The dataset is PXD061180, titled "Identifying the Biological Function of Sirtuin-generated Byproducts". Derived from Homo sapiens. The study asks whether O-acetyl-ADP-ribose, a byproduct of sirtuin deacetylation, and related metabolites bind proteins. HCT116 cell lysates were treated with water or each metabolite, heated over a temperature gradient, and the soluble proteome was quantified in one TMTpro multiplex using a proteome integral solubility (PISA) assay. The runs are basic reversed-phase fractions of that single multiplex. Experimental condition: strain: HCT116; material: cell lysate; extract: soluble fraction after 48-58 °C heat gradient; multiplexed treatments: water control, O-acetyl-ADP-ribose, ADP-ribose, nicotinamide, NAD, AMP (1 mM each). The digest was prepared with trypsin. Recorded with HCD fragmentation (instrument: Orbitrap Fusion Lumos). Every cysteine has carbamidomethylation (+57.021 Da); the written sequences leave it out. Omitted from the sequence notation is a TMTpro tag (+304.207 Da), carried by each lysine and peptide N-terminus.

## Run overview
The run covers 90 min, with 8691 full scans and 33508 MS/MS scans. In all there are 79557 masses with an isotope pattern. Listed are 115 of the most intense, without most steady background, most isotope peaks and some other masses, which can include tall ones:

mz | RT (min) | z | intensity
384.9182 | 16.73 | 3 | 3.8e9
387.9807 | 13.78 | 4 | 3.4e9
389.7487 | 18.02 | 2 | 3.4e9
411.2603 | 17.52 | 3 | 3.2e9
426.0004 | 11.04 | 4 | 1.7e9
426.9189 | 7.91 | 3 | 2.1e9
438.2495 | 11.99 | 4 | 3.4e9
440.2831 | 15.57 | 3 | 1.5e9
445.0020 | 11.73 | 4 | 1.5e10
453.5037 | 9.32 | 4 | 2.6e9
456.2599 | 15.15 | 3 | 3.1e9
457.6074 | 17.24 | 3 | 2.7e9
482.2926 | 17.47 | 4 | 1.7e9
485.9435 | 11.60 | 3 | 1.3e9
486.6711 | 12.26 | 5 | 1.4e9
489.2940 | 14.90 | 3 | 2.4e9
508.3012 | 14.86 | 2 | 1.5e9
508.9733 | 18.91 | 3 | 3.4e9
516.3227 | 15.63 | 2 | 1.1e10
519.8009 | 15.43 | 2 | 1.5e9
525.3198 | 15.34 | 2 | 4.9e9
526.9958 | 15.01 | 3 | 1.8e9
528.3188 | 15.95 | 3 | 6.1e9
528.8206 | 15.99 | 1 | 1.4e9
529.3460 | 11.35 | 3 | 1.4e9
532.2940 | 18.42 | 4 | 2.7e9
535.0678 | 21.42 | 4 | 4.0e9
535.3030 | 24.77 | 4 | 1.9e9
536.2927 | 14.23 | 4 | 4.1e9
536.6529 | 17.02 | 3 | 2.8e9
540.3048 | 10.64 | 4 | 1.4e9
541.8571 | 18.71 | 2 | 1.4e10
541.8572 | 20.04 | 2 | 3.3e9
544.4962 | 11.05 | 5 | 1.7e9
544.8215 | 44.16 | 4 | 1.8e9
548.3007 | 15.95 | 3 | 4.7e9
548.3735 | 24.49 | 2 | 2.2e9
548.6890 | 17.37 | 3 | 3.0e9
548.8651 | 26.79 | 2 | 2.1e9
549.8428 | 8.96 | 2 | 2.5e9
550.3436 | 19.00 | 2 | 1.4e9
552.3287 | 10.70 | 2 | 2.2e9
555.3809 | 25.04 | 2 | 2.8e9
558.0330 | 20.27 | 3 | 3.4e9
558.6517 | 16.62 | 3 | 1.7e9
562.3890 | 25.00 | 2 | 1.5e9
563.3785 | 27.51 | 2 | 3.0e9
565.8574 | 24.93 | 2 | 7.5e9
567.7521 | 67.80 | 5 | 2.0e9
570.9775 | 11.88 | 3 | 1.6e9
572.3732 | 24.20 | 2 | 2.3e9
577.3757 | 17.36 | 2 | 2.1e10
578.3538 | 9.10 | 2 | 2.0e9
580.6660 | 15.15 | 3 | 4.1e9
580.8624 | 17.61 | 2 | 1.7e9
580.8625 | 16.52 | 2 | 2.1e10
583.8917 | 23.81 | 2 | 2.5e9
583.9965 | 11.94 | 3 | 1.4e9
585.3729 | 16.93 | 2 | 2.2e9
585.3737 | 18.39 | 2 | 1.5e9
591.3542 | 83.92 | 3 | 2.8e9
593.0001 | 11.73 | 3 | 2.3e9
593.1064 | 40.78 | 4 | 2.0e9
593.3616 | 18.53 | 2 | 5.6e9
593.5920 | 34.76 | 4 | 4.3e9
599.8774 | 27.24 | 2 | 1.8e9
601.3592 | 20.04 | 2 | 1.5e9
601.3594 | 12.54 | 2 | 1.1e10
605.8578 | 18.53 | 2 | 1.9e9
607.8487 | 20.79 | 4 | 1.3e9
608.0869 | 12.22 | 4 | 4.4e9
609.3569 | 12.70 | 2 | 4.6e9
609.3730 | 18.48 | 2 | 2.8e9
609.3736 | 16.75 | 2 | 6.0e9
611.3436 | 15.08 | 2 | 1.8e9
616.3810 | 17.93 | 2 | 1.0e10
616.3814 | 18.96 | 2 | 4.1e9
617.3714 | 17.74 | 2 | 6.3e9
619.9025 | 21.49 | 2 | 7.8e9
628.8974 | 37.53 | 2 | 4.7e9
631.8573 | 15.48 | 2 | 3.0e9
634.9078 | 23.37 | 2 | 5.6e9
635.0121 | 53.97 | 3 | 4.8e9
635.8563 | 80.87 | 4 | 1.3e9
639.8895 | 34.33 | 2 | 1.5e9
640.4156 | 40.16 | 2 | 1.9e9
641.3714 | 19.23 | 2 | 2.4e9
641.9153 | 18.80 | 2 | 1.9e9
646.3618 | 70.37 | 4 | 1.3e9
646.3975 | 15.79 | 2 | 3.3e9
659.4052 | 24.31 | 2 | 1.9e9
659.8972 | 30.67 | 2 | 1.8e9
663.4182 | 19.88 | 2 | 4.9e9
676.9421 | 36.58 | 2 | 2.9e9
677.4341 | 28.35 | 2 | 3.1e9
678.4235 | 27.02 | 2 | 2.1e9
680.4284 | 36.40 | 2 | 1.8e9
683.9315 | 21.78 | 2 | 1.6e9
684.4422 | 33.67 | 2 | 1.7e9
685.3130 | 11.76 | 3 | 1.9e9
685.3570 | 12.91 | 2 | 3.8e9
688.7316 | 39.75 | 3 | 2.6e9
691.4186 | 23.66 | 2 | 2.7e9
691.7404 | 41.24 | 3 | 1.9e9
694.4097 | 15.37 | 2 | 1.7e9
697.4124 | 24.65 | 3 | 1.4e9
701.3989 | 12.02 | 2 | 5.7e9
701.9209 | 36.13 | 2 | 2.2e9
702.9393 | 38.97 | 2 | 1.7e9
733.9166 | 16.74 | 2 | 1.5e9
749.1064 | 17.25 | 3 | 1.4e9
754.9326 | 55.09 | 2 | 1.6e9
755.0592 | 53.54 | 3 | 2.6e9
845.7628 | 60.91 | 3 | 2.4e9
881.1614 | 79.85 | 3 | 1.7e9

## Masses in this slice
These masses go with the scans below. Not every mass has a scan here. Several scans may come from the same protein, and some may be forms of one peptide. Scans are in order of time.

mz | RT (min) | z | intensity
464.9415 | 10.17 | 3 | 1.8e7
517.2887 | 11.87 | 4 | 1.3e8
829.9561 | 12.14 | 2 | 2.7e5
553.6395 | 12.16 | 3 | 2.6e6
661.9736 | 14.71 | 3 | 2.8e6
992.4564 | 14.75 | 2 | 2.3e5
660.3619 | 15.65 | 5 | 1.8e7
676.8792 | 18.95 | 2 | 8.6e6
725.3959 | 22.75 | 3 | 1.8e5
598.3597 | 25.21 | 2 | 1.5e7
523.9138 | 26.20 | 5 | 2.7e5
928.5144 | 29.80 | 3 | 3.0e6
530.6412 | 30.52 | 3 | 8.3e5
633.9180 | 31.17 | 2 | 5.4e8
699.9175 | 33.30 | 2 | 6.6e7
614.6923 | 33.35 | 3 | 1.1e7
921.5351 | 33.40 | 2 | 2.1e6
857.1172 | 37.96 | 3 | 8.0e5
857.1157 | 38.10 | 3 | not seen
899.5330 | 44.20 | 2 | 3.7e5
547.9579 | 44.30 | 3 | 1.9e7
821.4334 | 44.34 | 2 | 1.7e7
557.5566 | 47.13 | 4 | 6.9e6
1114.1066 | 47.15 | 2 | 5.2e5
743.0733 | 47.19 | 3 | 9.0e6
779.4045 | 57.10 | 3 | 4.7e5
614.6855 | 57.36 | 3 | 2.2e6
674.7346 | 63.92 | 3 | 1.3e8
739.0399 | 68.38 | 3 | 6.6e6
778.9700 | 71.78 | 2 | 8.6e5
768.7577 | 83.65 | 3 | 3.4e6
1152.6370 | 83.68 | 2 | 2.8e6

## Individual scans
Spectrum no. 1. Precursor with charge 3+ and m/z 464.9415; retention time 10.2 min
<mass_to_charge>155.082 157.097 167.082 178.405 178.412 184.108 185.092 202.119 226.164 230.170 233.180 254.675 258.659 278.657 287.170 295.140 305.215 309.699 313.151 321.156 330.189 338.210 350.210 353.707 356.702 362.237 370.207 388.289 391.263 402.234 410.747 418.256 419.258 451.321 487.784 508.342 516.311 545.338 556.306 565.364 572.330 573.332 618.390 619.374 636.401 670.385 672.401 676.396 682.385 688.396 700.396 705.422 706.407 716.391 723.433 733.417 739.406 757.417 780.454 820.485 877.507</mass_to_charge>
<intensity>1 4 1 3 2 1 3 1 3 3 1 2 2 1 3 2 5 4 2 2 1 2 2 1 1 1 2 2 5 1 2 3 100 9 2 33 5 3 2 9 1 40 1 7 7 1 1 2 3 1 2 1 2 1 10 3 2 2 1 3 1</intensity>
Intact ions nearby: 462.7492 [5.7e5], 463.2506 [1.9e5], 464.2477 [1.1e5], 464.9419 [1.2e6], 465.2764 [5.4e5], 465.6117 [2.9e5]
Explained peaks:
| m/z | ion |
|---|---|
| 451.321 | y1 +K |
| 226.164 | y1²⁺ |
| 508.342 | y2 +G |
| 254.675 | y2²⁺ |
| 636.401 | y3 +Q |
| 723.433 | y4 +S |
| 820.485 | y5 +P |
| 410.747 | y5²⁺ |
| 877.507 | y6 +G |
| 487.784 | y7²⁺ +P |
| 419.258 | b1 +N |
| 516.311 | b2 +P |
| 573.332 | b3 +G |
| 670.385 | b4 +P |
| 757.417 | b5 +S |
| 618.390 | y3-H2O |
| 619.374 | y3-NH3 |
| 705.422 | y4-H2O |
| 706.407 | y4-NH3 |
| 353.707 | y4-NH3²⁺ |
| 402.234 | y5-NH3²⁺ |
| 556.306 | b3-NH3 |
| 739.406 | b5-H2O |
| 391.263 | a1 |
| 545.338 | a3 |
| 155.082 | int PG |
| 157.097 | int PS-CO |
| 167.082 | int PS-H2O |
| 185.092 | int PS |
| 295.140 | int PSQ-H2O |
| 313.151 | int PSQ |
| 305.215 | cleaved tag |
Best candidate: NPGPSQGK
Estimated confidence: 0.99
Protein: Transcriptional regulator ATRX (ATRX, P46100)

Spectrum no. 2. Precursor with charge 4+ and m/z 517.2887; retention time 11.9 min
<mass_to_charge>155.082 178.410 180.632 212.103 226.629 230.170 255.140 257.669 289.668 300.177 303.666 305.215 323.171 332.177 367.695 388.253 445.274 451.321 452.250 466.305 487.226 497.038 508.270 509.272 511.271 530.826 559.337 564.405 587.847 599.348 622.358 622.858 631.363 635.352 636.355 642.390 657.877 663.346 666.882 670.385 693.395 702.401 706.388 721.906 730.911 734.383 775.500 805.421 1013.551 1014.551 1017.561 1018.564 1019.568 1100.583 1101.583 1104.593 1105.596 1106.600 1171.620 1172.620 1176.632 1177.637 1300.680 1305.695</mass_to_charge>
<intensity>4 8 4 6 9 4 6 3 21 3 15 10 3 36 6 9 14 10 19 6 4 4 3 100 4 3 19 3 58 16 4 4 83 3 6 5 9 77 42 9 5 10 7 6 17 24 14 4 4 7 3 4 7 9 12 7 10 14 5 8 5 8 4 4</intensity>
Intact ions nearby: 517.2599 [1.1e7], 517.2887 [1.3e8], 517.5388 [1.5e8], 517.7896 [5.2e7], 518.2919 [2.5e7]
Explained peaks:
| m/z | ion |
|---|---|
| 451.321 | y1 +K |
| 564.405 | y2 +L |
| 775.500 | y4 +PN |
| 388.253 | y4²⁺ |
| 466.305 | y5²⁺ +R |
| 530.826 | y6²⁺ +E |
| 559.337 | y7²⁺ +G |
| 587.847 | y8²⁺ +G |
| 631.363 | y9²⁺ +S |
| 666.882 | y10²⁺ +A |
| 702.401 | y11²⁺ +A |
| 730.911 | y12²⁺ +G |
| 452.250 | b1 +M[Oxidation] |
| 509.272 | b2 +G |
| 663.346 | b4 +PG |
| 734.383 | b5 +A |
| 805.421 | b6 +A |
| 622.358 | y9-H2O²⁺ |
| 657.877 | y10-H2O²⁺ |
| 693.395 | y11-H2O²⁺ |
| 721.906 | y12-H2O²⁺ |
| 445.274 | b2-CH4SO |
| 599.348 | b4-CH4SO |
| 670.385 | b5-CH4SO |
| 635.352 | a4 |
| 706.388 | a5 |
| 155.082 | int GP |
| 212.103 | int PN |
| 305.215 | cleaved tag |
| 622.858 | y9-H2O²⁺ M+1 |
Best candidate: M[Oxidation]GPGAASGGERPNLK
Estimated confidence: 0.99
Protein: Ras-related protein Rab-1B (RAB1B, Q9H0U4) (or a close relative)

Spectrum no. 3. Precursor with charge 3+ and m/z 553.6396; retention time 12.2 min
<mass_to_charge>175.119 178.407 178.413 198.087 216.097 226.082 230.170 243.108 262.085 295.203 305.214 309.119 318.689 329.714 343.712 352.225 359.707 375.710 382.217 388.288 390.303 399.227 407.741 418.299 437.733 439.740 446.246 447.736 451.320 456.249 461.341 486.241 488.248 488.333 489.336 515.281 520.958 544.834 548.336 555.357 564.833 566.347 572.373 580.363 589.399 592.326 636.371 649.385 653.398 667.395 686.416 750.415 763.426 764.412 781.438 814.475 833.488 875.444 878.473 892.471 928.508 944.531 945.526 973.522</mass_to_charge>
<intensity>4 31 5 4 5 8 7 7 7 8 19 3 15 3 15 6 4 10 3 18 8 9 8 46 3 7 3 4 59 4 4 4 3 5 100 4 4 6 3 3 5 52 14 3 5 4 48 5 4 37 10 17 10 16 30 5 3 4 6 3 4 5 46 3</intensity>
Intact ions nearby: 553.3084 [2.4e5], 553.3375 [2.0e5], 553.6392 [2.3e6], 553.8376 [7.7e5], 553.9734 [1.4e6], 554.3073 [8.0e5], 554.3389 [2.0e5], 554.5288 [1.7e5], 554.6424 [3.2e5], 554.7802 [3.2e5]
Explained peaks:
| m/z | ion |
|---|---|
| 451.320 | y1 +K |
| 566.347 | y2 +D |
| 667.395 | y3 +T |
| 781.438 | y4 +N |
| 418.299 | b1 +L |
| 489.336 | b2 +A |
| 636.371 | b3 +M[Oxidation] |
| 750.415 | b4 +N |
| 878.473 | b5 +Q |
| 548.336 | y2-H2O |
| 649.385 | y3-H2O |
| 763.426 | y4-H2O |
| 764.412 | y4-NH3 |
| 382.217 | y4-H2O²⁺ |
| 892.471 | y5-NH3 |
| 446.246 | y5-H2O²⁺ |
| 572.373 | b3-CH4SO |
| 686.416 | b4-CH4SO |
| 814.475 | b5-CH4SO |
| 390.303 | a1 |
| 461.341 | a2 |
| 198.087 | int NT-H2O |
| 216.097 | int NT |
| 243.108 | int NQ |
| 262.085 | int M[Oxidation]N |
| 305.214 | cleaved tag |
Best candidate: LAM[Oxidation]NQNTDK
Estimated confidence: 0.99
Protein: Transcriptional regulator ATRX (ATRX, P46100)

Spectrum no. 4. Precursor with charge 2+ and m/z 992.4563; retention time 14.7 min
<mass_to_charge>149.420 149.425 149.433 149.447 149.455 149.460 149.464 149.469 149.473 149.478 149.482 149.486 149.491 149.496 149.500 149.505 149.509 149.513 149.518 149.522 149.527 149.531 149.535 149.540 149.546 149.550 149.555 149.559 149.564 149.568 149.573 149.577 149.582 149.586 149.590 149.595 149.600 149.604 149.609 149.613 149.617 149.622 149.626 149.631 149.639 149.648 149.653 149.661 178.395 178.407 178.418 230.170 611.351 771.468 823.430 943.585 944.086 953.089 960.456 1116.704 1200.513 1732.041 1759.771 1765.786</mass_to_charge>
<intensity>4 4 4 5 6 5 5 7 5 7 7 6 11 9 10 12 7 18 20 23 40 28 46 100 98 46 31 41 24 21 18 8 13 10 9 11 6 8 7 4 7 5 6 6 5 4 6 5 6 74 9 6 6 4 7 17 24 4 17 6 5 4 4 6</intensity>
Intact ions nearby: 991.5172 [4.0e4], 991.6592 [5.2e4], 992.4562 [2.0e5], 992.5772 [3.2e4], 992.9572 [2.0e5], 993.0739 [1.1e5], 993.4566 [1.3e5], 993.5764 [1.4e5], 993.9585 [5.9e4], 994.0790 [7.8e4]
Explained peaks:
| m/z | ion |
|---|---|
| 611.351 | y2 +CK |
| 823.430 | y4 +PD |
| 1200.513 | y7 +GCC |
| 960.456 | precursor-CH4SO²⁺ |
Best candidate: M[Oxidation]AFNGCCPDCK
Estimated confidence: 0.90
Protein: Anaphase-promoting complex subunit 11 (ANAPC11, Q9NYG5)

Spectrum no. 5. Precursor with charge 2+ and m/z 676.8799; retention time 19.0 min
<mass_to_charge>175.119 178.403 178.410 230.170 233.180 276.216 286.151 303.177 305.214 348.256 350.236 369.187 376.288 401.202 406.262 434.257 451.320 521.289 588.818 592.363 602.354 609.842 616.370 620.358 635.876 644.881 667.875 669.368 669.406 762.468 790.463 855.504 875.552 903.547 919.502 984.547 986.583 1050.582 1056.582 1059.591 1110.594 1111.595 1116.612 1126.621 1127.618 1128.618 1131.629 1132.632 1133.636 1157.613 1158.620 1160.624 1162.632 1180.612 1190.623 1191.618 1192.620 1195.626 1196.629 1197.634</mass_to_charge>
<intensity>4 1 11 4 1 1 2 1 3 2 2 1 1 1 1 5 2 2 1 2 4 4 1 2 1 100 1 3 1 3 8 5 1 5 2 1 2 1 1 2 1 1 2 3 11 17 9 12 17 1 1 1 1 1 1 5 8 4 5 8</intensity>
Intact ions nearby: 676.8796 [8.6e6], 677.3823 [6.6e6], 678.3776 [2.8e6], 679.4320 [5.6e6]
Explained peaks:
| m/z | ion |
|---|---|
| 175.119 | y1 +R |
| 303.177 | y2 +Q |
| 919.502 | y8 |
| 434.257 | b1 +E |
| 521.289 | b2 +S |
| 620.358 | b3 +V |
| 790.463 | b5 +GI |
| 903.547 | b6 +L |
| 1050.582 | b7 +M[Oxidation] |
| 286.151 | y2-NH3 |
| 669.406 | y6-CH4SO |
| 855.504 | y8-CH4SO |
| 986.583 | b7-CH4SO |
| 1160.624 | b8-H2O |
| 406.262 | a1 |
| 592.363 | a3 |
| 762.468 | a5 |
| 875.552 | a6 |
| 644.881 | precursor-CH4SO²⁺ |
| 667.875 | precursor-H2O²⁺ |
| 305.214 | cleaved tag |
Best candidate: ESVGILM[Oxidation]QR
Estimated confidence: 0.90
Protein: Zinc transporter 7 (SLC30A7, Q8NEW0)

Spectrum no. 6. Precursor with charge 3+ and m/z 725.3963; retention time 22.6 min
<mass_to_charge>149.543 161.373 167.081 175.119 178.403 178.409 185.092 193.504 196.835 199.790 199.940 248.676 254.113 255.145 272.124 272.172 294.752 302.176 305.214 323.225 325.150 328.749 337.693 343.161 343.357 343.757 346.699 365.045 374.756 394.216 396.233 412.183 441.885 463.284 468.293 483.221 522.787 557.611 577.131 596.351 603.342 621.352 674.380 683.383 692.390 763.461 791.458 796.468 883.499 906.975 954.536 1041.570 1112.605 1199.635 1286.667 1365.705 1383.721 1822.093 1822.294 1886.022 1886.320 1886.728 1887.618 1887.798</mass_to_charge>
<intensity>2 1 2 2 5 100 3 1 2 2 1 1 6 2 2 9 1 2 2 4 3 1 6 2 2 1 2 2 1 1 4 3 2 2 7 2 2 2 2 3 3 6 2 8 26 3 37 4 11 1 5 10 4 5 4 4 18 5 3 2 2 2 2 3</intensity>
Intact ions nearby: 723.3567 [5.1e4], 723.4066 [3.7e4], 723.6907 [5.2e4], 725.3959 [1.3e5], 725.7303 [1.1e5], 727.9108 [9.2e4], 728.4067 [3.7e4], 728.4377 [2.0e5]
Explained peaks:
| m/z | ion |
|---|---|
| 175.119 | y1 +R |
| 272.172 | y2 +P |
| 468.293 | y4 +PV |
| 596.351 | y5 +Q |
| 683.383 | y6 +S |
| 796.468 | y7 +L |
| 883.499 | y8 +S |
| 954.536 | y9 +A |
| 1041.570 | y10 +S |
| 1112.605 | y11 +A |
| 1199.635 | y12 +S |
| 1286.667 | y13 +S |
| 1383.721 | y14 +P |
| 463.284 | b2 +SA |
| 621.352 | b4 +GT |
| 692.390 | b5 +A |
| 791.458 | b6 +V |
| 255.145 | y2-NH3 |
| 1365.705 | y14-H2O |
| 603.342 | b4-H2O |
| 674.380 | b5-H2O |
| 763.461 | a6 |
| 167.081 | int PS-H2O |
| 185.092 | int PS |
| 254.113 | int PSS-H2O |
| 272.124 | int PSS |
| 343.161 | int PSSA |
| 305.214 | cleaved tag |
Best candidate: SAGTAVPSSASASLSQPVPR
Estimated confidence: 0.99
Protein: Lysine-specific demethylase RSBN1L (RSBN1L, Q6PCB5)

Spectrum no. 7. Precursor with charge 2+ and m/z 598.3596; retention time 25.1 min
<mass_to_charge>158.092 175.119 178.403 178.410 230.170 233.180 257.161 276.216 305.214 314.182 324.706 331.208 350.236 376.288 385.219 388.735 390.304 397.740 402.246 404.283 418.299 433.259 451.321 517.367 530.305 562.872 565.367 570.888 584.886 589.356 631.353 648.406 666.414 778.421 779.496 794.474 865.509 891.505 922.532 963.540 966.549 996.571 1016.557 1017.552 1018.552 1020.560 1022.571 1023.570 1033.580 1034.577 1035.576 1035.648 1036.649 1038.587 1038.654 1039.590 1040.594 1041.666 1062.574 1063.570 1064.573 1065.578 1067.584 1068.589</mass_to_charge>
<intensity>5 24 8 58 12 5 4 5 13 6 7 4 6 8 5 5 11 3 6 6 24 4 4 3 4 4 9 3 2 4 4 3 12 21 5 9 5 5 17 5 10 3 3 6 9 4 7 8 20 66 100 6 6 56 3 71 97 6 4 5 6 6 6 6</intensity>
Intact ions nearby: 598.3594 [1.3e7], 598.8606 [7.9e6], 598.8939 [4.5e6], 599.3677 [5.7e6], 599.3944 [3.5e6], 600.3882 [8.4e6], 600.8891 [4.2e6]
Explained peaks:
| m/z | ion |
|---|---|
| 175.119 | y1 +R |
| 331.208 | y3 +GV |
| 402.246 | y4 +A |
| 530.305 | y5 +Q |
| 631.353 | y6 +T |
| 778.421 | y7 +F |
| 418.299 | b1 +I |
| 565.367 | b2 +F |
| 666.414 | b3 +T |
| 794.474 | b4 +Q |
| 865.509 | b5 +A |
| 922.532 | b6 +G |
| 158.092 | y1-NH3 |
| 257.161 | y2-NH3 |
| 314.182 | y3-NH3 |
| 385.219 | y4-NH3 |
| 648.406 | b3-H2O |
| 390.304 | a1 |
| 589.356 | precursor-H2O²⁺ |
| 305.214 | cleaved tag |
Best candidate: IFTQAGVR
Estimated confidence: 0.99
Protein: Zinc transporter 7 (SLC30A7, Q8NEW0)

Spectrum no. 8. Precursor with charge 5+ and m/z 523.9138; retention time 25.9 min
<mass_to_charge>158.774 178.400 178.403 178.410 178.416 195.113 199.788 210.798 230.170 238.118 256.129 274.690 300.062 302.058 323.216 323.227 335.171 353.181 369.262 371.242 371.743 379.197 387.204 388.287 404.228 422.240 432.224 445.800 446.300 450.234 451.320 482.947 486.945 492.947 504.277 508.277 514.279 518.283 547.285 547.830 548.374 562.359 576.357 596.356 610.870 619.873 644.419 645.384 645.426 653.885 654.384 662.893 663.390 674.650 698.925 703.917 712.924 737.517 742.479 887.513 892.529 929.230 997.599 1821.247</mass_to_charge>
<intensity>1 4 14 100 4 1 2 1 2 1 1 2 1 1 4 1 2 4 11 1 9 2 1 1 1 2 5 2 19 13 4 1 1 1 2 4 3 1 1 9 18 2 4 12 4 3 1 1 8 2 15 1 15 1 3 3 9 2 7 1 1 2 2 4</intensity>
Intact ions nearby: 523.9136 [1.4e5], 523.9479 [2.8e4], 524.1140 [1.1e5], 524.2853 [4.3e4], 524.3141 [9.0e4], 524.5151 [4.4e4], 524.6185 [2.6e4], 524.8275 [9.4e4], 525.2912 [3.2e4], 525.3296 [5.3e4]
Explained peaks:
| m/z | ion |
|---|---|
| 451.320 | y1 +K |
| 548.374 | y2 +P |
| 274.690 | y2²⁺ |
| 645.426 | y3 +P |
| 323.216 | y3²⁺ |
| 742.479 | y4 +P |
| 371.743 | y4²⁺ |
| 997.599 | y7 +PSA |
| 547.830 | y8²⁺ +P |
| 596.356 | y9²⁺ +P |
| 737.517 | b1 +K |
| 369.262 | b1²⁺ |
| 446.300 | b3²⁺ +PG |
| 576.357 | b5²⁺ +PY |
| 619.873 | b6²⁺ +S |
| 663.390 | b7²⁺ +S |
| 712.924 | b8²⁺ +V |
| 610.870 | b6-H2O²⁺ |
| 654.384 | b7-H2O²⁺ |
| 703.917 | b8-H2O²⁺ |
| 195.113 | int PP |
| 238.118 | int PSA-H2O |
| 256.129 | int PSA |
| 353.181 | int PPSA |
| 379.197 | int PPPS |
| 450.234 | int PPPSA |
| 547.285 | int PPPSAP |
Best candidate: KPGPYSSVPPPSAPPPK
Estimated confidence: 0.99
Protein: Nucleolar and coiled-body phosphoprotein 1 (NOLC1, Q14978)

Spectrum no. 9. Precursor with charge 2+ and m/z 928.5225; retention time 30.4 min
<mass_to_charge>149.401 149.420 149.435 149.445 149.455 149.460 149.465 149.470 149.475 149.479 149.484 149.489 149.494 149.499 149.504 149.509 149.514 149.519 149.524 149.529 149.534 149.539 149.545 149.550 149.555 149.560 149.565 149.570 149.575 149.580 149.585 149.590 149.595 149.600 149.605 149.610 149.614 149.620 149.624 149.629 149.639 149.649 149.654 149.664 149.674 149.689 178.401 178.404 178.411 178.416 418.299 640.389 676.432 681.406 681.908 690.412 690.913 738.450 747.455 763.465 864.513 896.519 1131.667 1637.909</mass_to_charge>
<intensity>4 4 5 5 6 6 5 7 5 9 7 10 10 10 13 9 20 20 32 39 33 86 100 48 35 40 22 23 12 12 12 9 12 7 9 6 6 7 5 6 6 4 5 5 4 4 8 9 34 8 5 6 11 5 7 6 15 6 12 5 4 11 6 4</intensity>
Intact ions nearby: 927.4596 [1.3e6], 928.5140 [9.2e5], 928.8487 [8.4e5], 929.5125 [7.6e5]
Explained peaks: no ion series assigned
Best candidate: not identified

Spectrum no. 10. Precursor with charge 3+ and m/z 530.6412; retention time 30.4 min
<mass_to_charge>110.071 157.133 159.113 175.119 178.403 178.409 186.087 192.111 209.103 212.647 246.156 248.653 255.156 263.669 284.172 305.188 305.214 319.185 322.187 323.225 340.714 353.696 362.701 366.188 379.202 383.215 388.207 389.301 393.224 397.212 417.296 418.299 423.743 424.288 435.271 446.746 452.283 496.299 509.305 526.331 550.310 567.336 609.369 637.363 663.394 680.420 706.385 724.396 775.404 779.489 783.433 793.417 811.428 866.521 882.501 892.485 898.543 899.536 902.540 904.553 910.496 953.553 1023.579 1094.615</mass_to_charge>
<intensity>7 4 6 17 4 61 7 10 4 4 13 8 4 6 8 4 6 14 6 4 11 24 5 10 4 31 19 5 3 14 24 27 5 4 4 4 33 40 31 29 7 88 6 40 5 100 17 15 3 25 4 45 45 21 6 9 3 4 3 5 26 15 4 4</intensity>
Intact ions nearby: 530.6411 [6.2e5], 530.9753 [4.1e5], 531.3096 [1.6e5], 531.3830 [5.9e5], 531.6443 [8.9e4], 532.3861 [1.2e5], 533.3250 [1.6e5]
Explained peaks:
| m/z | ion |
|---|---|
| 175.119 | y1 +R |
| 246.156 | y2 +A |
| 383.215 | y3 +H |
| 192.111 | y3²⁺ |
| 496.299 | y4 +I |
| 248.653 | y4²⁺ |
| 567.336 | y5 +A |
| 284.172 | y5²⁺ |
| 680.420 | y6 +L |
| 340.714 | y6²⁺ |
| 779.489 | y7 +V |
| 866.521 | y8 +S |
| 953.553 | y9 +S |
| 452.283 | b1 +F |
| 509.305 | b2 +G |
| 637.363 | b3 +Q |
| 724.396 | b4 +S |
| 811.428 | b5 +S |
| 910.496 | b6 +V |
| 1023.579 | b7 +L |
| 1094.615 | b8 +A |
| 366.188 | y3-NH3 |
| 550.310 | y5-NH3 |
| 663.394 | y6-NH3 |
| 706.385 | b4-H2O |
| 793.417 | b5-H2O |
| 892.485 | b6-H2O |
| 424.288 | a1 |
| 609.369 | a3 |
| 783.433 | a5 |
| 882.501 | a6 |
| 186.087 | int GQ |
| 209.103 | int HA |
| 322.187 | int AIH |
| 393.224 | int AIHA |
| 435.271 | int LAIH |
| 110.071 | Imm-H |
| 305.214 | cleaved tag |
Best candidate: FGQSSVLAIHAR
Estimated confidence: 0.99
Protein: Zinc finger protein 768 (ZNF768, Q9H5H4)

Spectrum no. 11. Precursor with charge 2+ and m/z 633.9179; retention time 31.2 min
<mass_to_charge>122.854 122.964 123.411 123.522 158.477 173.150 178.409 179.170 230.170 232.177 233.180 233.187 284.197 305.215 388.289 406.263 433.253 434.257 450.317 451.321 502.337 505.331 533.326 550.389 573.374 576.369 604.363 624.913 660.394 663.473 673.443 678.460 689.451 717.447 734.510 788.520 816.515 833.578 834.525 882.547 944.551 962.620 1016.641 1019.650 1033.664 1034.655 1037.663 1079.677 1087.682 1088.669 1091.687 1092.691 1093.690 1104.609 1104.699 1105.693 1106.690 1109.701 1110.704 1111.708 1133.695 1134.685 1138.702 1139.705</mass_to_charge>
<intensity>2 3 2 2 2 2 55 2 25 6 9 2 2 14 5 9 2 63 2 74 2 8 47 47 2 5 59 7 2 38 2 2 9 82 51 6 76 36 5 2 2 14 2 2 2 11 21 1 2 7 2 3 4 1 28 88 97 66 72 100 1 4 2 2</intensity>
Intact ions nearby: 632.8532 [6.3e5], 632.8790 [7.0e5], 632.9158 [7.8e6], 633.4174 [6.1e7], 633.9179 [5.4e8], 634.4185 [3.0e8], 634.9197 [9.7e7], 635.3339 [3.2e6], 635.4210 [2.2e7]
Explained peaks: no ion series assigned
Best candidate: unidentified

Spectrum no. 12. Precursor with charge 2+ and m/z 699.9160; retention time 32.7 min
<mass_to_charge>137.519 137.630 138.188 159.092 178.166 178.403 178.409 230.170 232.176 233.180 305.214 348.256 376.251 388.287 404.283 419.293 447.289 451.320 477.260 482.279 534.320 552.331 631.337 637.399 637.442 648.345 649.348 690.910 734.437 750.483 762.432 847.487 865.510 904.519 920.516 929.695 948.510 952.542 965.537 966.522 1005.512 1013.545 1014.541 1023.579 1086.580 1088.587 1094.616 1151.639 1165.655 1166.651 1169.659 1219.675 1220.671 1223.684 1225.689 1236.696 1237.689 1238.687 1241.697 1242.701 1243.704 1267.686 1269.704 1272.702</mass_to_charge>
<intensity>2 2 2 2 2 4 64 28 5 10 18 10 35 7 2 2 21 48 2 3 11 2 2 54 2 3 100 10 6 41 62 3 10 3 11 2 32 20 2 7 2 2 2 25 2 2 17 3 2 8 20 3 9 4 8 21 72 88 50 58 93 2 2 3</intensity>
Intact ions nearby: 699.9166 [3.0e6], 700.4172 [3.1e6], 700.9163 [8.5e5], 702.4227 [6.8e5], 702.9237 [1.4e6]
Explained peaks:
| m/z | ion |
|---|---|
| 451.320 | y1 +K |
| 637.399 | y2 +W |
| 750.483 | y3 +I |
| 865.510 | y4 +D |
| 952.542 | y5 +S |
| 1023.579 | y6 +A |
| 376.251 | b1 +A |
| 447.289 | b2 +A |
| 534.320 | b3 +S |
| 649.348 | b4 +D |
| 762.432 | b5 +I |
| 948.510 | b6 +W |
| 631.337 | b4-H2O |
| 348.256 | a1 |
| 419.293 | a2 |
| 734.437 | a5 |
| 920.516 | a6 |
| 690.910 | precursor-H2O²⁺ |
| 159.092 | Imm-W |
| 305.214 | cleaved tag |
Best candidate: AASDIWK
Estimated confidence: 0.99
Protein: Chromosome alignment-maintaining phosphoprotein 1 (CHAMP1, Q96JM3)

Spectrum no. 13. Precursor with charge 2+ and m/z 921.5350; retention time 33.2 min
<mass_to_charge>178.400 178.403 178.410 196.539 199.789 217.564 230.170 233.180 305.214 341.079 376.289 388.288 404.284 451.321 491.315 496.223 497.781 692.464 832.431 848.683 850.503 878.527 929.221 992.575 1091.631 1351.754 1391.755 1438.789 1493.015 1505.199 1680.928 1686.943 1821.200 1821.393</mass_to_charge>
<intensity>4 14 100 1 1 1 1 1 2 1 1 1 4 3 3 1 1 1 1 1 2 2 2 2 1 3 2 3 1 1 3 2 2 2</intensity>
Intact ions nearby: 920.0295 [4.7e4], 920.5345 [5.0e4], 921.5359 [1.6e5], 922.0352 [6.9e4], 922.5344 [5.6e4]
Explained peaks:
| m/z | ion |
|---|---|
| 451.321 | y1 +K |
| 692.464 | y3 +IQ |
| 878.527 | y5 +GE |
| 992.575 | y6 +N |
| 1091.631 | y7 +V |
| 1351.754 | y9 +PY |
| 1438.789 | y10 +S |
| 404.284 | b1 +V |
| 491.315 | b2 +S |
| 850.503 | b5 +PYV |
| 1391.755 | b10 |
| 376.289 | a1 |
| 305.214 | cleaved tag |
Best candidate: VSPYVNGEIQK
Estimated confidence: 0.99
Protein: Interferon-induced 35 kDa protein (IFI35, P80217)

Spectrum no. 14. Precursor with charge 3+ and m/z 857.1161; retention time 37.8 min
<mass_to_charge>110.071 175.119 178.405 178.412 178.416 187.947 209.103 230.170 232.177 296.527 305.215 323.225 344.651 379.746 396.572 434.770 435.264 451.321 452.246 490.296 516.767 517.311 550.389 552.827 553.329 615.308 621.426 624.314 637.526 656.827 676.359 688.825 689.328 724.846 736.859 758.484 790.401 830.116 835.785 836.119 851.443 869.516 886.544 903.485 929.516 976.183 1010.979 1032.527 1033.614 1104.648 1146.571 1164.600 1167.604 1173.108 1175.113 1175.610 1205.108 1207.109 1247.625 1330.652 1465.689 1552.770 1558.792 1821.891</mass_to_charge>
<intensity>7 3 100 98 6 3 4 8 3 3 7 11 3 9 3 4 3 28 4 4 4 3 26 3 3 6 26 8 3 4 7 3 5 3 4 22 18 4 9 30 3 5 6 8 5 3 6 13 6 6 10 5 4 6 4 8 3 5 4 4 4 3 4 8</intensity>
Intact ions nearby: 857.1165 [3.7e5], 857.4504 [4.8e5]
Explained peaks:
| m/z | ion |
|---|---|
| 451.321 | y1 +K |
| 550.389 | y2 +V |
| 621.426 | y3 +A |
| 758.484 | y4 +H |
| 379.746 | y4²⁺ |
| 886.544 | y5 +Q |
| 1033.614 | y6 +F |
| 517.311 | y6²⁺ |
| 1104.648 | y7 +A |
| 552.827 | y7²⁺ |
| 490.296 | b3 +GGA |
| 676.359 | b5 +GE |
| 790.401 | b6 +N |
| 903.485 | b7 +L |
| 1032.527 | b8 +E |
| 1146.571 | b9 +N |
| 1247.625 | b10 +T |
| 1465.689 | b12 +M[Oxidation]A |
| 869.516 | y5-NH3 |
| 435.264 | y5-NH3²⁺ |
| 1330.652 | b11-CH4SO |
| 835.785 | precursor-CH4SO³⁺ |
| 851.443 | precursor-NH3³⁺ |
| 110.071 | Imm-H |
| 305.215 | cleaved tag |
| 553.329 | y7²⁺ M+1 |
Best candidate: GGAGENLENTM[Oxidation]AAFQHAVK
Estimated confidence: 0.99
Protein: Lysophospholipase D GDPD1 (GDPD1, Q8N9F7)

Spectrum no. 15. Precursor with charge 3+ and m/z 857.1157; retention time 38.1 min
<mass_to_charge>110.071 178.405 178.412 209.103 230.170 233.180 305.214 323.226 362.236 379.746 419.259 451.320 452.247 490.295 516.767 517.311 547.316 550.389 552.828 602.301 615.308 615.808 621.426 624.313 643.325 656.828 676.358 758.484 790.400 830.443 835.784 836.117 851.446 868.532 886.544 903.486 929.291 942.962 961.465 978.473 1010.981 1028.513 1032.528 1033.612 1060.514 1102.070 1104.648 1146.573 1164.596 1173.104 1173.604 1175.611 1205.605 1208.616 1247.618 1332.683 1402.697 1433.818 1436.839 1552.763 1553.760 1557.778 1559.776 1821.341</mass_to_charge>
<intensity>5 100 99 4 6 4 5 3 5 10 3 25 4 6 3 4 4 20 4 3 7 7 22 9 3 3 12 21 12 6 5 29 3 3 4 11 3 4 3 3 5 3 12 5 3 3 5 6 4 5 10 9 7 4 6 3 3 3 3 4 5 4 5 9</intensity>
The same precursor as scan 14 and at about the same time. Shared peaks include scan 14's y3, y4, y4²⁺, y5, y6, y6²⁺, y7 and y7²⁺.
Explained peaks:
| m/z | ion |
|---|---|
| 451.320 | y1 +K |
| 550.389 | y2 +V |
| 621.426 | y3 +A |
| 758.484 | y4 +H |
| 379.746 | y4²⁺ |
| 886.544 | y5 +Q |
| 1033.612 | y6 +F |
| 517.311 | y6²⁺ |
| 1104.648 | y7 +A |
| 552.828 | y7²⁺ |
| 362.236 | b1 +G |
| 419.259 | b2 +G |
| 490.295 | b3 +A |
| 547.316 | b4 +G |
| 676.358 | b5 +E |
| 790.400 | b6 +N |
| 903.486 | b7 +L |
| 1032.528 | b8 +E |
| 1146.573 | b9 +N |
| 1247.618 | b10 +T |
| 835.784 | precursor-CH4SO³⁺ |
| 851.446 | precursor-NH3³⁺ |
| 110.071 | Imm-H |
| 305.214 | cleaved tag |
Best candidate: GGAGENLENTM[Oxidation]AAFQHAVK
Estimated confidence: 0.99
Protein: Lysophospholipase D GDPD1 (GDPD1, Q8N9F7)

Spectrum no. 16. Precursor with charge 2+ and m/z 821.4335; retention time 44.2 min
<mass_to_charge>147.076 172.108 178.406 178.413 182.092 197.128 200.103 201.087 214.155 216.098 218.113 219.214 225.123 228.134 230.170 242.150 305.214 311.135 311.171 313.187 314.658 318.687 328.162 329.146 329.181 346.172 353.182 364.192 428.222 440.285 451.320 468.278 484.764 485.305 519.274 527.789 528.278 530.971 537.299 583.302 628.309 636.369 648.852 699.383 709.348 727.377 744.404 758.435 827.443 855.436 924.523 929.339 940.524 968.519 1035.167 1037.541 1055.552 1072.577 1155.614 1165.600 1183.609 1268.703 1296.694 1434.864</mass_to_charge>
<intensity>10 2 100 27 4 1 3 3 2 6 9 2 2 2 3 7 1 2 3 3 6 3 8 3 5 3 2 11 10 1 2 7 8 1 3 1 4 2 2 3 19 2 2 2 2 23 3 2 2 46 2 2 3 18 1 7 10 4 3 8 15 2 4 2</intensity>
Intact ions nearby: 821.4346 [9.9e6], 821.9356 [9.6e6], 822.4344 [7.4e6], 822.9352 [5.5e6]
Explained peaks:
| m/z | ion |
|---|---|
| 147.076 | y1 +Q |
| 218.113 | y2 +A |
| 346.172 | y3 +Q |
| 468.278 | b1 +Y |
| 628.309 | b2 +C |
| 727.377 | b3 +V |
| 855.436 | b4 +Q |
| 968.519 | b5 +L |
| 1055.552 | b6 +S |
| 1183.609 | b7 +Q |
| 1296.694 | b8 +I |
| 200.103 | y2-H2O |
| 201.087 | y2-NH3 |
| 328.162 | y3-H2O |
| 329.146 | y3-NH3 |
| 1037.541 | b6-H2O |
| 1165.600 | b7-H2O |
| 440.285 | a1 |
| 699.383 | a3 |
| 827.443 | a4 |
| 940.524 | a5 |
| 1155.614 | a7 |
| 1268.703 | a8 |
| 214.155 | int QL-CO |
| 216.098 | int SQ |
| 228.134 | int VQ |
| 242.150 | int QL |
| 311.171 | int QLS-H2O |
| 313.187 | int IQA |
| 329.181 | int QLS |
| 305.214 | cleaved tag |
Best candidate: YCVQLSQIQAQ
Estimated confidence: 0.99
Protein: Keratin, type I cytoskeletal 10 (KRT10, P13645) (or a close relative), a common contaminant

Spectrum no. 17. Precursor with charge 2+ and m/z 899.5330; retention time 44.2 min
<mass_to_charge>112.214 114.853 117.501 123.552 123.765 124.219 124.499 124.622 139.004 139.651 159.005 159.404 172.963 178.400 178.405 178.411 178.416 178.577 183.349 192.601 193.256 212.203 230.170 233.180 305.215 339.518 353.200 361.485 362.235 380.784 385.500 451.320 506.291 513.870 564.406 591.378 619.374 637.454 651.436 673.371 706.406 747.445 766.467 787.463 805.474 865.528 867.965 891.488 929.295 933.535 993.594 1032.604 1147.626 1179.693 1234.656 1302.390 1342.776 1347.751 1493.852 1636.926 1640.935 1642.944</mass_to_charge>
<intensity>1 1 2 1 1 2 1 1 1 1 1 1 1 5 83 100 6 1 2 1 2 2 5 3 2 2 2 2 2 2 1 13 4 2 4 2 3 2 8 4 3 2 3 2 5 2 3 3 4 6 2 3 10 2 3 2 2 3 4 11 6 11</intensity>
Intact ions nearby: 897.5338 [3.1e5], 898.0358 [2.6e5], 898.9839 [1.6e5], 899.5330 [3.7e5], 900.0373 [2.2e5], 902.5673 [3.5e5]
Explained peaks:
| m/z | ion |
|---|---|
| 451.320 | y1 +K |
| 564.406 | y2 +I |
| 651.436 | y3 +S |
| 766.467 | y4 +N[Deamidated] |
| 865.528 | y5 +V |
| 993.594 | y6 +Q |
| 1179.693 | y8 +SV |
| 362.235 | b1 +G |
| 506.291 | b3 +GS |
| 619.374 | b4 +I |
| 706.406 | b5 +S |
| 805.474 | b6 +V |
| 933.535 | b7 +Q |
| 1032.604 | b8 +V |
| 1147.626 | b9 +N[Deamidated] |
| 1234.656 | b10 +S |
| 1347.751 | b11 +I |
| 787.463 | b6-H2O |
| 591.378 | a4 |
| 305.215 | cleaved tag |
Best candidate: GGSISVQVN[Deamidated]SIK
Estimated confidence: 0.99
Protein: Nucleolar and coiled-body phosphoprotein 1 (NOLC1, Q14978)

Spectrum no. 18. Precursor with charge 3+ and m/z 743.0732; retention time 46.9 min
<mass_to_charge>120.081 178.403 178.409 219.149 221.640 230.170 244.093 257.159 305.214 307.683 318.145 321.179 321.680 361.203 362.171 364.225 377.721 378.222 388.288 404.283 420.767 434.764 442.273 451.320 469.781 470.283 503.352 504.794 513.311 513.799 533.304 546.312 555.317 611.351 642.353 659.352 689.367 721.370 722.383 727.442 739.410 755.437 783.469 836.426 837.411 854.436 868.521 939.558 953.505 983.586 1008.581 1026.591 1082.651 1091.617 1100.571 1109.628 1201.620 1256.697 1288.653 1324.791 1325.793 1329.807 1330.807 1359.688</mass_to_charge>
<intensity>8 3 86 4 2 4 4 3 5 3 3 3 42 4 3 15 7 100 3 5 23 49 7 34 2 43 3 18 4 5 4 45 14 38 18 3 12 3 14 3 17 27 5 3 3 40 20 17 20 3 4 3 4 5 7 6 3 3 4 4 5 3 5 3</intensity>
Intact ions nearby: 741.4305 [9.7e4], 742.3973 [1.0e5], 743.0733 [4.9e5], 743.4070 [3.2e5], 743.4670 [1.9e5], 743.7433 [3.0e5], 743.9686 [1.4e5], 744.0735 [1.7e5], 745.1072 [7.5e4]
Explained peaks:
| m/z | ion |
|---|---|
| 451.320 | y1 +K |
| 611.351 | y2 +C |
| 739.410 | y3 +Q |
| 854.436 | y4 +D |
| 953.505 | y5 +V |
| 1100.571 | y6 +F |
| 1201.620 | y7 +T |
| 1288.653 | y8 +S |
| 1359.688 | y9 +A |
| 442.273 | b1 +H |
| 221.640 | b1²⁺ |
| 513.311 | b2 +A |
| 257.159 | b2²⁺ |
| 642.353 | b3 +E |
| 321.680 | b3²⁺ |
| 755.437 | b4 +L |
| 378.222 | b4²⁺ |
| 868.521 | b5 +I |
| 434.764 | b5²⁺ |
| 939.558 | b6 +A |
| 470.283 | b6²⁺ |
| 1026.591 | b7 +S |
| 513.799 | b7²⁺ |
| 722.383 | y3-NH3 |
| 836.426 | y4-H2O |
| 837.411 | y4-NH3 |
| 1008.581 | b7-H2O |
| 504.794 | b7-H2O²⁺ |
| 1109.628 | b8-H2O |
| 555.317 | b8-H2O²⁺ |
| 1256.697 | b9-H2O |
| 727.442 | a4 |
| 244.093 | int DQ |
| 362.171 | int FVD |
| 120.081 | Imm-F |
| 305.214 | cleaved tag |
Best candidate: HAELIASTFVDQCK
Estimated confidence: 0.99
Protein: Ataxin-10 (ATXN10, Q9UBB4)

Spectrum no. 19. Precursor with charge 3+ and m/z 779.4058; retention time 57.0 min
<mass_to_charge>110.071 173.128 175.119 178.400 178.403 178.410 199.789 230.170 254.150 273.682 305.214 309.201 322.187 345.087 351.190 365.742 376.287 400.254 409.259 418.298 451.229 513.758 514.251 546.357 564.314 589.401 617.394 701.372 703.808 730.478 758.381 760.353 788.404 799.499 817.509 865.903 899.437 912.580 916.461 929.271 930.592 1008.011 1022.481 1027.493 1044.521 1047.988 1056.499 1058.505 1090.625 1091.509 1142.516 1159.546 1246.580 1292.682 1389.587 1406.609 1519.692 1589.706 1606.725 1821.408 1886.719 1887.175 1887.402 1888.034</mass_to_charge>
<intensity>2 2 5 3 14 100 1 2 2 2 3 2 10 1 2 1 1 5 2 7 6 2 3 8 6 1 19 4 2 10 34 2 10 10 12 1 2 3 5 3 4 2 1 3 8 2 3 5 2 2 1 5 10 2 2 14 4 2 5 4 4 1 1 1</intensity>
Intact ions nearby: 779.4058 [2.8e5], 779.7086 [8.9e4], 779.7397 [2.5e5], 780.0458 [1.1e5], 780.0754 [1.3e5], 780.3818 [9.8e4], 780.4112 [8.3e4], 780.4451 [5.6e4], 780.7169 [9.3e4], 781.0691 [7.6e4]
Explained peaks:
| m/z | ion |
|---|---|
| 175.119 | y1 +R |
| 322.187 | y2 +F |
| 451.229 | y3 +E |
| 564.314 | y4 +L |
| 701.372 | y5 +H |
| 351.190 | y5²⁺ |
| 788.404 | y6 +S |
| 916.461 | y7 +Q |
| 1044.521 | y8 +Q |
| 1159.546 | y9 +D |
| 1246.580 | y10 +S |
| 1406.609 | y11 +C |
| 703.808 | y11²⁺ |
| 1519.692 | y12 +L |
| 760.353 | y12²⁺ |
| 1606.725 | y13 +S |
| 418.298 | b1 +I |
| 546.357 | b2 +Q |
| 617.394 | b3 +A |
| 730.478 | b4 +L |
| 817.509 | b5 +S |
| 930.592 | b6 +L |
| 1090.625 | b7 +C |
| 1292.682 | b9 +SD |
| 1008.011 | b15²⁺ |
| 899.437 | y7-NH3 |
| 1027.493 | y8-NH3 |
| 513.758 | y8-H2O²⁺ |
| 514.251 | y8-NH3²⁺ |
| 1142.516 | y9-NH3 |
| 1389.587 | y11-NH3 |
| 1589.706 | y13-NH3 |
| 799.499 | b5-H2O |
| 912.580 | b6-H2O |
| 589.401 | a3 |
| 110.071 | Imm-H |
| 305.214 | cleaved tag |
Best candidate: IQALSLCSDQQSHLEFR
Estimated confidence: 0.99
Protein: Vitamin K-dependent protein S (PROS1, P07225)

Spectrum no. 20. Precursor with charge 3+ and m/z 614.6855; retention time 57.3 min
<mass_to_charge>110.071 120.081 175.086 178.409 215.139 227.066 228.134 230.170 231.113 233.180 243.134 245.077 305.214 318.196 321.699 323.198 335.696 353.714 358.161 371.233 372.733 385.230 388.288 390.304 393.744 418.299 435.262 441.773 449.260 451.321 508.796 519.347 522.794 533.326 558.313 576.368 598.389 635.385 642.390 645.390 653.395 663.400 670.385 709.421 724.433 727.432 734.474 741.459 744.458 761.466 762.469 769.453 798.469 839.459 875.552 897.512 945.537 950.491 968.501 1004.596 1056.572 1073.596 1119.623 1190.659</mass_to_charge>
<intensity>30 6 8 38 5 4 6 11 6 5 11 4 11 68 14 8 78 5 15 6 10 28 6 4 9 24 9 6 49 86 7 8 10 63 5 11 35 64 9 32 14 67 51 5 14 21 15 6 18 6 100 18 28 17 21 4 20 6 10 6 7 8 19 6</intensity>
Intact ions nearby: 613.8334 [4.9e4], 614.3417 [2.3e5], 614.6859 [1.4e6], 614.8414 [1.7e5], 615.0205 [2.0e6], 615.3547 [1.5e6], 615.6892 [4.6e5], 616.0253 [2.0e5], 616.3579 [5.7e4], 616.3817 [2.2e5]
Explained peaks:
| m/z | ion |
|---|---|
| 451.321 | y1 +K |
| 598.389 | y2 +F |
| 727.432 | y3 +E |
| 798.469 | y4 +A |
| 945.537 | y5 +F |
| 1073.596 | y6 +Q |
| 418.299 | b1 +L |
| 533.326 | b2 +D |
| 670.385 | b3 +H |
| 335.696 | b3²⁺ |
| 769.453 | b4 +V |
| 385.230 | b4²⁺ |
| 897.512 | b5 +Q |
| 449.260 | b5²⁺ |
| 522.794 | b6²⁺ +F |
| 558.313 | b7²⁺ +A |
| 709.421 | y3-H2O |
| 1056.572 | y6-NH3 |
| 390.304 | a1 |
| 642.390 | a3 |
| 741.459 | a4 |
| 228.134 | int VQ |
| 110.071 | Imm-H |
| 120.081 | Imm-F |
| 305.214 | cleaved tag |
Best candidate: LDHVQFAEFK
Estimated confidence: 0.99
Protein: Lysine-specific demethylase RSBN1L (RSBN1L, Q6PCB5)

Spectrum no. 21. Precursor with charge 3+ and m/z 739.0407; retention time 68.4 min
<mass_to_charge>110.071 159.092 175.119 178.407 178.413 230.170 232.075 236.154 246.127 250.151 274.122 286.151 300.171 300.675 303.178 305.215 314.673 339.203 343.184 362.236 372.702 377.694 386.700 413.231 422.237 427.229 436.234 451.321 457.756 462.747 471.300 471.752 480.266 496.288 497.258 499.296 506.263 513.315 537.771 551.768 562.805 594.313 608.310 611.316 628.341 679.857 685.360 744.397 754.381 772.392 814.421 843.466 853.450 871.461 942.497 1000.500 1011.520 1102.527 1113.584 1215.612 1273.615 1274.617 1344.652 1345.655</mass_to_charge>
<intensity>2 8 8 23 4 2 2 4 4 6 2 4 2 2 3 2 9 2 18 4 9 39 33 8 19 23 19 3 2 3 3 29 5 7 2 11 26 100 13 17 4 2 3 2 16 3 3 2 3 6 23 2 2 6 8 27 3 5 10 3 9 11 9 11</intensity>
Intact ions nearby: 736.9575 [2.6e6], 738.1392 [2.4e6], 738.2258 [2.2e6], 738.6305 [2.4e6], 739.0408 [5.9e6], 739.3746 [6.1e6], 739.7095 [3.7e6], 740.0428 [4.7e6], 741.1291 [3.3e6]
Explained peaks:
| m/z | ion |
|---|---|
| 175.119 | y1 +R |
| 303.178 | y2 +Q |
| 513.315 | y4 +PI |
| 814.421 | y6 +WD |
| 1000.500 | y7 +W |
| 1113.584 | y8 +L |
| 1273.615 | y9 +C |
| 1344.652 | y10 +A |
| 362.236 | b1 +G |
| 499.296 | b2 +H |
| 250.151 | b2²⁺ |
| 628.341 | b3 +E |
| 314.673 | b3²⁺ |
| 685.360 | b4 +G |
| 343.184 | b4²⁺ |
| 772.392 | b5 +S |
| 386.700 | b5²⁺ |
| 871.461 | b6 +V |
| 436.234 | b6²⁺ |
| 942.497 | b7 +A |
| 471.752 | b7²⁺ |
| 1102.527 | b8 +C |
| 551.768 | b8²⁺ |
| 1215.612 | b9 +L |
| 608.310 | b9²⁺ |
| 286.151 | y2-NH3 |
| 496.288 | y4-NH3 |
| 611.316 | y5-NH3 |
| 754.381 | b5-H2O |
| 377.694 | b5-H2O²⁺ |
| 853.450 | b6-H2O |
| 427.229 | b6-H2O²⁺ |
| 462.747 | b7-H2O²⁺ |
| 471.300 | a2 |
| 744.397 | a5 |
| 843.466 | a6 |
| 232.075 | int AC |
| 246.127 | int CL-CO |
| 274.122 | int CL |
| 300.171 | int LW |
| 339.203 | int PIQ |
| 110.071 | Imm-H |
| 159.092 | Imm-W |
| 305.215 | cleaved tag |
| 1274.617 | y9 M+1 |
| 1345.655 | y10 M+1 |
Best candidate: GHEGSVACLWWDPIQR
Estimated confidence: 0.99
Protein: WD repeat and FYVE domain-containing protein 1 (WDFY1, Q8IWB7)

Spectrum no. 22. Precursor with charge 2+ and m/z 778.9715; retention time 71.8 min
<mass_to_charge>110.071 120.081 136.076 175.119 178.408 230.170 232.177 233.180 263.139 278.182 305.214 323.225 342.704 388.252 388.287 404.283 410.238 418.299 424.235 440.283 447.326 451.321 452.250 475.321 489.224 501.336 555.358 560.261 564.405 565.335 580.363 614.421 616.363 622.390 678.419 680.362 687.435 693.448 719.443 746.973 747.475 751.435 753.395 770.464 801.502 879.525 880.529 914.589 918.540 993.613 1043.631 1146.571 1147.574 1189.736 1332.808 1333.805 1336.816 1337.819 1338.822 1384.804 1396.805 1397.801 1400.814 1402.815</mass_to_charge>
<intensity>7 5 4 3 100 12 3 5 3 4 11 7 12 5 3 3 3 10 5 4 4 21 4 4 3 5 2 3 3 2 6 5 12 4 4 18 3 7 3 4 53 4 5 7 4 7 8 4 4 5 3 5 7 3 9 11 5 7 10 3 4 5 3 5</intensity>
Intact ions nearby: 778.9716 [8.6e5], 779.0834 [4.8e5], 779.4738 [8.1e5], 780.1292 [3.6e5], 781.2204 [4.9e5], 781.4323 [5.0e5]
Explained peaks:
| m/z | ion |
|---|---|
| 451.321 | y1 +K |
| 580.363 | y2 +E |
| 693.448 | y3 +L |
| 879.525 | y4 +W |
| 452.250 | b1 +M[Oxidation] |
| 565.335 | b2 +I |
| 678.419 | b3 +I |
| 501.336 | b2-CH4SO |
| 614.421 | b3-CH4SO |
| 746.973 | precursor-CH4SO²⁺ |
| 770.464 | precursor-NH3²⁺ |
| 305.214 | cleaved tag |
Best candidate: M[Oxidation]IIWLEK
Estimated confidence: 0.90
Protein: Transmembrane protein 245 (TMEM245, Q9H330)

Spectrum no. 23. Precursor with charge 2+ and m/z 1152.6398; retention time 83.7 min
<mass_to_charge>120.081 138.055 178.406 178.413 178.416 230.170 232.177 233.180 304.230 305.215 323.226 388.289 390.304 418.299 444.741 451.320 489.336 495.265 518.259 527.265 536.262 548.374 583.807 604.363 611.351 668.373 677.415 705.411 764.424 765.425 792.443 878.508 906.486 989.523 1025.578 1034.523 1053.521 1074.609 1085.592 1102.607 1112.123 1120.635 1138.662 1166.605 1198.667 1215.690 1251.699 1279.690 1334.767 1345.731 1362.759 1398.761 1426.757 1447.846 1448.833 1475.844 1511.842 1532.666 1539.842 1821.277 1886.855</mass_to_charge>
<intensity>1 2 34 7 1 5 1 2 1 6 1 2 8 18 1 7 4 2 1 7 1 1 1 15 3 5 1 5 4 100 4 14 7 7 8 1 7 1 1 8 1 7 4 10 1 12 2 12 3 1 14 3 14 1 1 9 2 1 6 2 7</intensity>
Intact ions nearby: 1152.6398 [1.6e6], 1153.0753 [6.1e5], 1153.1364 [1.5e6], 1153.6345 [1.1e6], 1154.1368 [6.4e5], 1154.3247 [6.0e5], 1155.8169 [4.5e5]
Explained peaks:
| m/z | ion |
|---|---|
| 451.320 | y1 +K |
| 611.351 | y2 +C |
| 668.373 | y3 +G |
| 765.425 | y4 +P |
| 878.508 | y5 +I |
| 1025.578 | y6 +F |
| 1138.662 | y7 +L |
| 418.299 | b1 +I |
| 489.336 | b2 +A |
| 604.363 | b3 +D |
| 705.411 | b4 +T |
| 792.443 | b5 +S |
| 906.486 | b6 +N |
| 1053.521 | b7 +M[Oxidation] |
| 1166.605 | b8 +L |
| 1279.690 | b9 +L |
| 1426.757 | b10 +F |
| 1539.842 | b11 +I |
| 1448.833 | y10-CH4SO |
| 989.523 | b7-CH4SO |
| 1102.607 | b8-CH4SO |
| 1215.690 | b9-CH4SO |
| 1362.759 | b10-CH4SO |
| 1475.844 | b11-CH4SO |
| 390.304 | a1 |
| 677.415 | a4 |
| 1251.699 | a9 |
| 1398.761 | a10 |
| 1511.842 | a11 |
| 1120.635 | precursor-CH4SO²⁺ |
| 120.081 | Imm-F |
| 305.215 | cleaved tag |
Best candidate: IADTSNM[Oxidation]LLFIPGCK
Estimated confidence: 0.90
Protein: Sister chromatid cohesion protein DCC1 (DSCC1, Q9BVC3)

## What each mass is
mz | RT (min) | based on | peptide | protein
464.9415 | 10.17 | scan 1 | NPGPSQGK | ATRX
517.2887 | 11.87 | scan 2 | M[Oxidation]GPGAASGGERPNLK | RAB1B (or a close relative)
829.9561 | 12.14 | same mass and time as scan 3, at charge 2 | LAM[Oxidation]NQNTDK | ATRX
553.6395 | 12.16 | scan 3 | LAM[Oxidation]NQNTDK | ATRX
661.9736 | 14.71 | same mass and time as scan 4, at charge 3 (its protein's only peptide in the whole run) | M[Oxidation]AFNGCCPDCK | ANAPC11 (rests on one peptide)
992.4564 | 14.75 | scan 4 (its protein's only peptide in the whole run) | M[Oxidation]AFNGCCPDCK | ANAPC11 (rests on one peptide)
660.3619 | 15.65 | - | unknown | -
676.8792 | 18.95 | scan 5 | ESVGILM[Oxidation]QR | SLC30A7
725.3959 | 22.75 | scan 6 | SAGTAVPSSASASLSQPVPR | RSBN1L
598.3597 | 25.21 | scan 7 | IFTQAGVR | SLC30A7
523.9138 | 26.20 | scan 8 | KPGPYSSVPPPSAPPPK | NOLC1
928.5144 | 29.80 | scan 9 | unknown | -
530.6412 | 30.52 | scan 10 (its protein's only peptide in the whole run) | FGQSSVLAIHAR | ZNF768 (rests on one peptide)
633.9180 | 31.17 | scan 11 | unknown | -
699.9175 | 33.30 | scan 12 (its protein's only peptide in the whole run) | AASDIWK | CHAMP1 (rests on one peptide)
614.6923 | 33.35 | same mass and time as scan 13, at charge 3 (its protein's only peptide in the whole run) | VSPYVNGEIQK | IFI35 (rests on one peptide)
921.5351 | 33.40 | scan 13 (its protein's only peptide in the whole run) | VSPYVNGEIQK | IFI35 (rests on one peptide)
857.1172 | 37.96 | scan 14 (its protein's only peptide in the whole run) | GGAGENLENTM[Oxidation]AAFQHAVK | GDPD1 (rests on one peptide)
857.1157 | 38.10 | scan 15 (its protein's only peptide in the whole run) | GGAGENLENTM[Oxidation]AAFQHAVK | GDPD1 (rests on one peptide)
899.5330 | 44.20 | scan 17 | GGSISVQVN[Deamidated]SIK | NOLC1
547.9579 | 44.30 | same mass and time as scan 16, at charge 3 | YCVQLSQIQAQ | KRT10 (or a close relative), a contaminant
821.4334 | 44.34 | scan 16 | YCVQLSQIQAQ | KRT10 (or a close relative), a contaminant
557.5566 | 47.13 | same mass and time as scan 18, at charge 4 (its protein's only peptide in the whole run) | HAELIASTFVDQCK | ATXN10 (rests on one peptide)
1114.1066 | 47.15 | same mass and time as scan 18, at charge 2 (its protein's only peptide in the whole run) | HAELIASTFVDQCK | ATXN10 (rests on one peptide)
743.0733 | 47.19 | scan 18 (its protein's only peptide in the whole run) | HAELIASTFVDQCK | ATXN10 (rests on one peptide)
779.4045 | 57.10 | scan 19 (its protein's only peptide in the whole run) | IQALSLCSDQQSHLEFR | PROS1 (rests on one peptide)
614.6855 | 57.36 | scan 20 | LDHVQFAEFK | RSBN1L
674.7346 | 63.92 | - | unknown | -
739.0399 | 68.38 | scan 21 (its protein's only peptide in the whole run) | GHEGSVACLWWDPIQR | WDFY1 (rests on one peptide)
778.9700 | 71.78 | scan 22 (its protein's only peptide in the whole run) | M[Oxidation]IIWLEK | TMEM245 (rests on one peptide)
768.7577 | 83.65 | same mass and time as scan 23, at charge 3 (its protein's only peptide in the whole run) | IADTSNM[Oxidation]LLFIPGCK | DSCC1 (rests on one peptide)
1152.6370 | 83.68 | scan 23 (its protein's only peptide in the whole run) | IADTSNM[Oxidation]LLFIPGCK | DSCC1 (rests on one peptide)

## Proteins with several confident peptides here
- Scans 1 and 3: 2 peptides of Transcriptional regulator ATRX (ATRX, P46100). These scans cover residues 38-46 and 2483-2490 of its 2492 residues.
- Scans 5 and 7: 2 peptides of Zinc transporter 7 (SLC30A7, Q8NEW0). These scans cover residues 288-296 and 358-365 of its 376 residues.
- Scans 6 and 20: 2 peptides of Lysine-specific demethylase RSBN1L (RSBN1L, Q6PCB5). These scans cover residues 107-126 and 790-799 of its 846 residues.
- Scans 8 and 17: 2 peptides of Nucleolar and coiled-body phosphoprotein 1 (NOLC1, Q14978). These scans cover residues 285-301 and 684-695 of its 699 residues.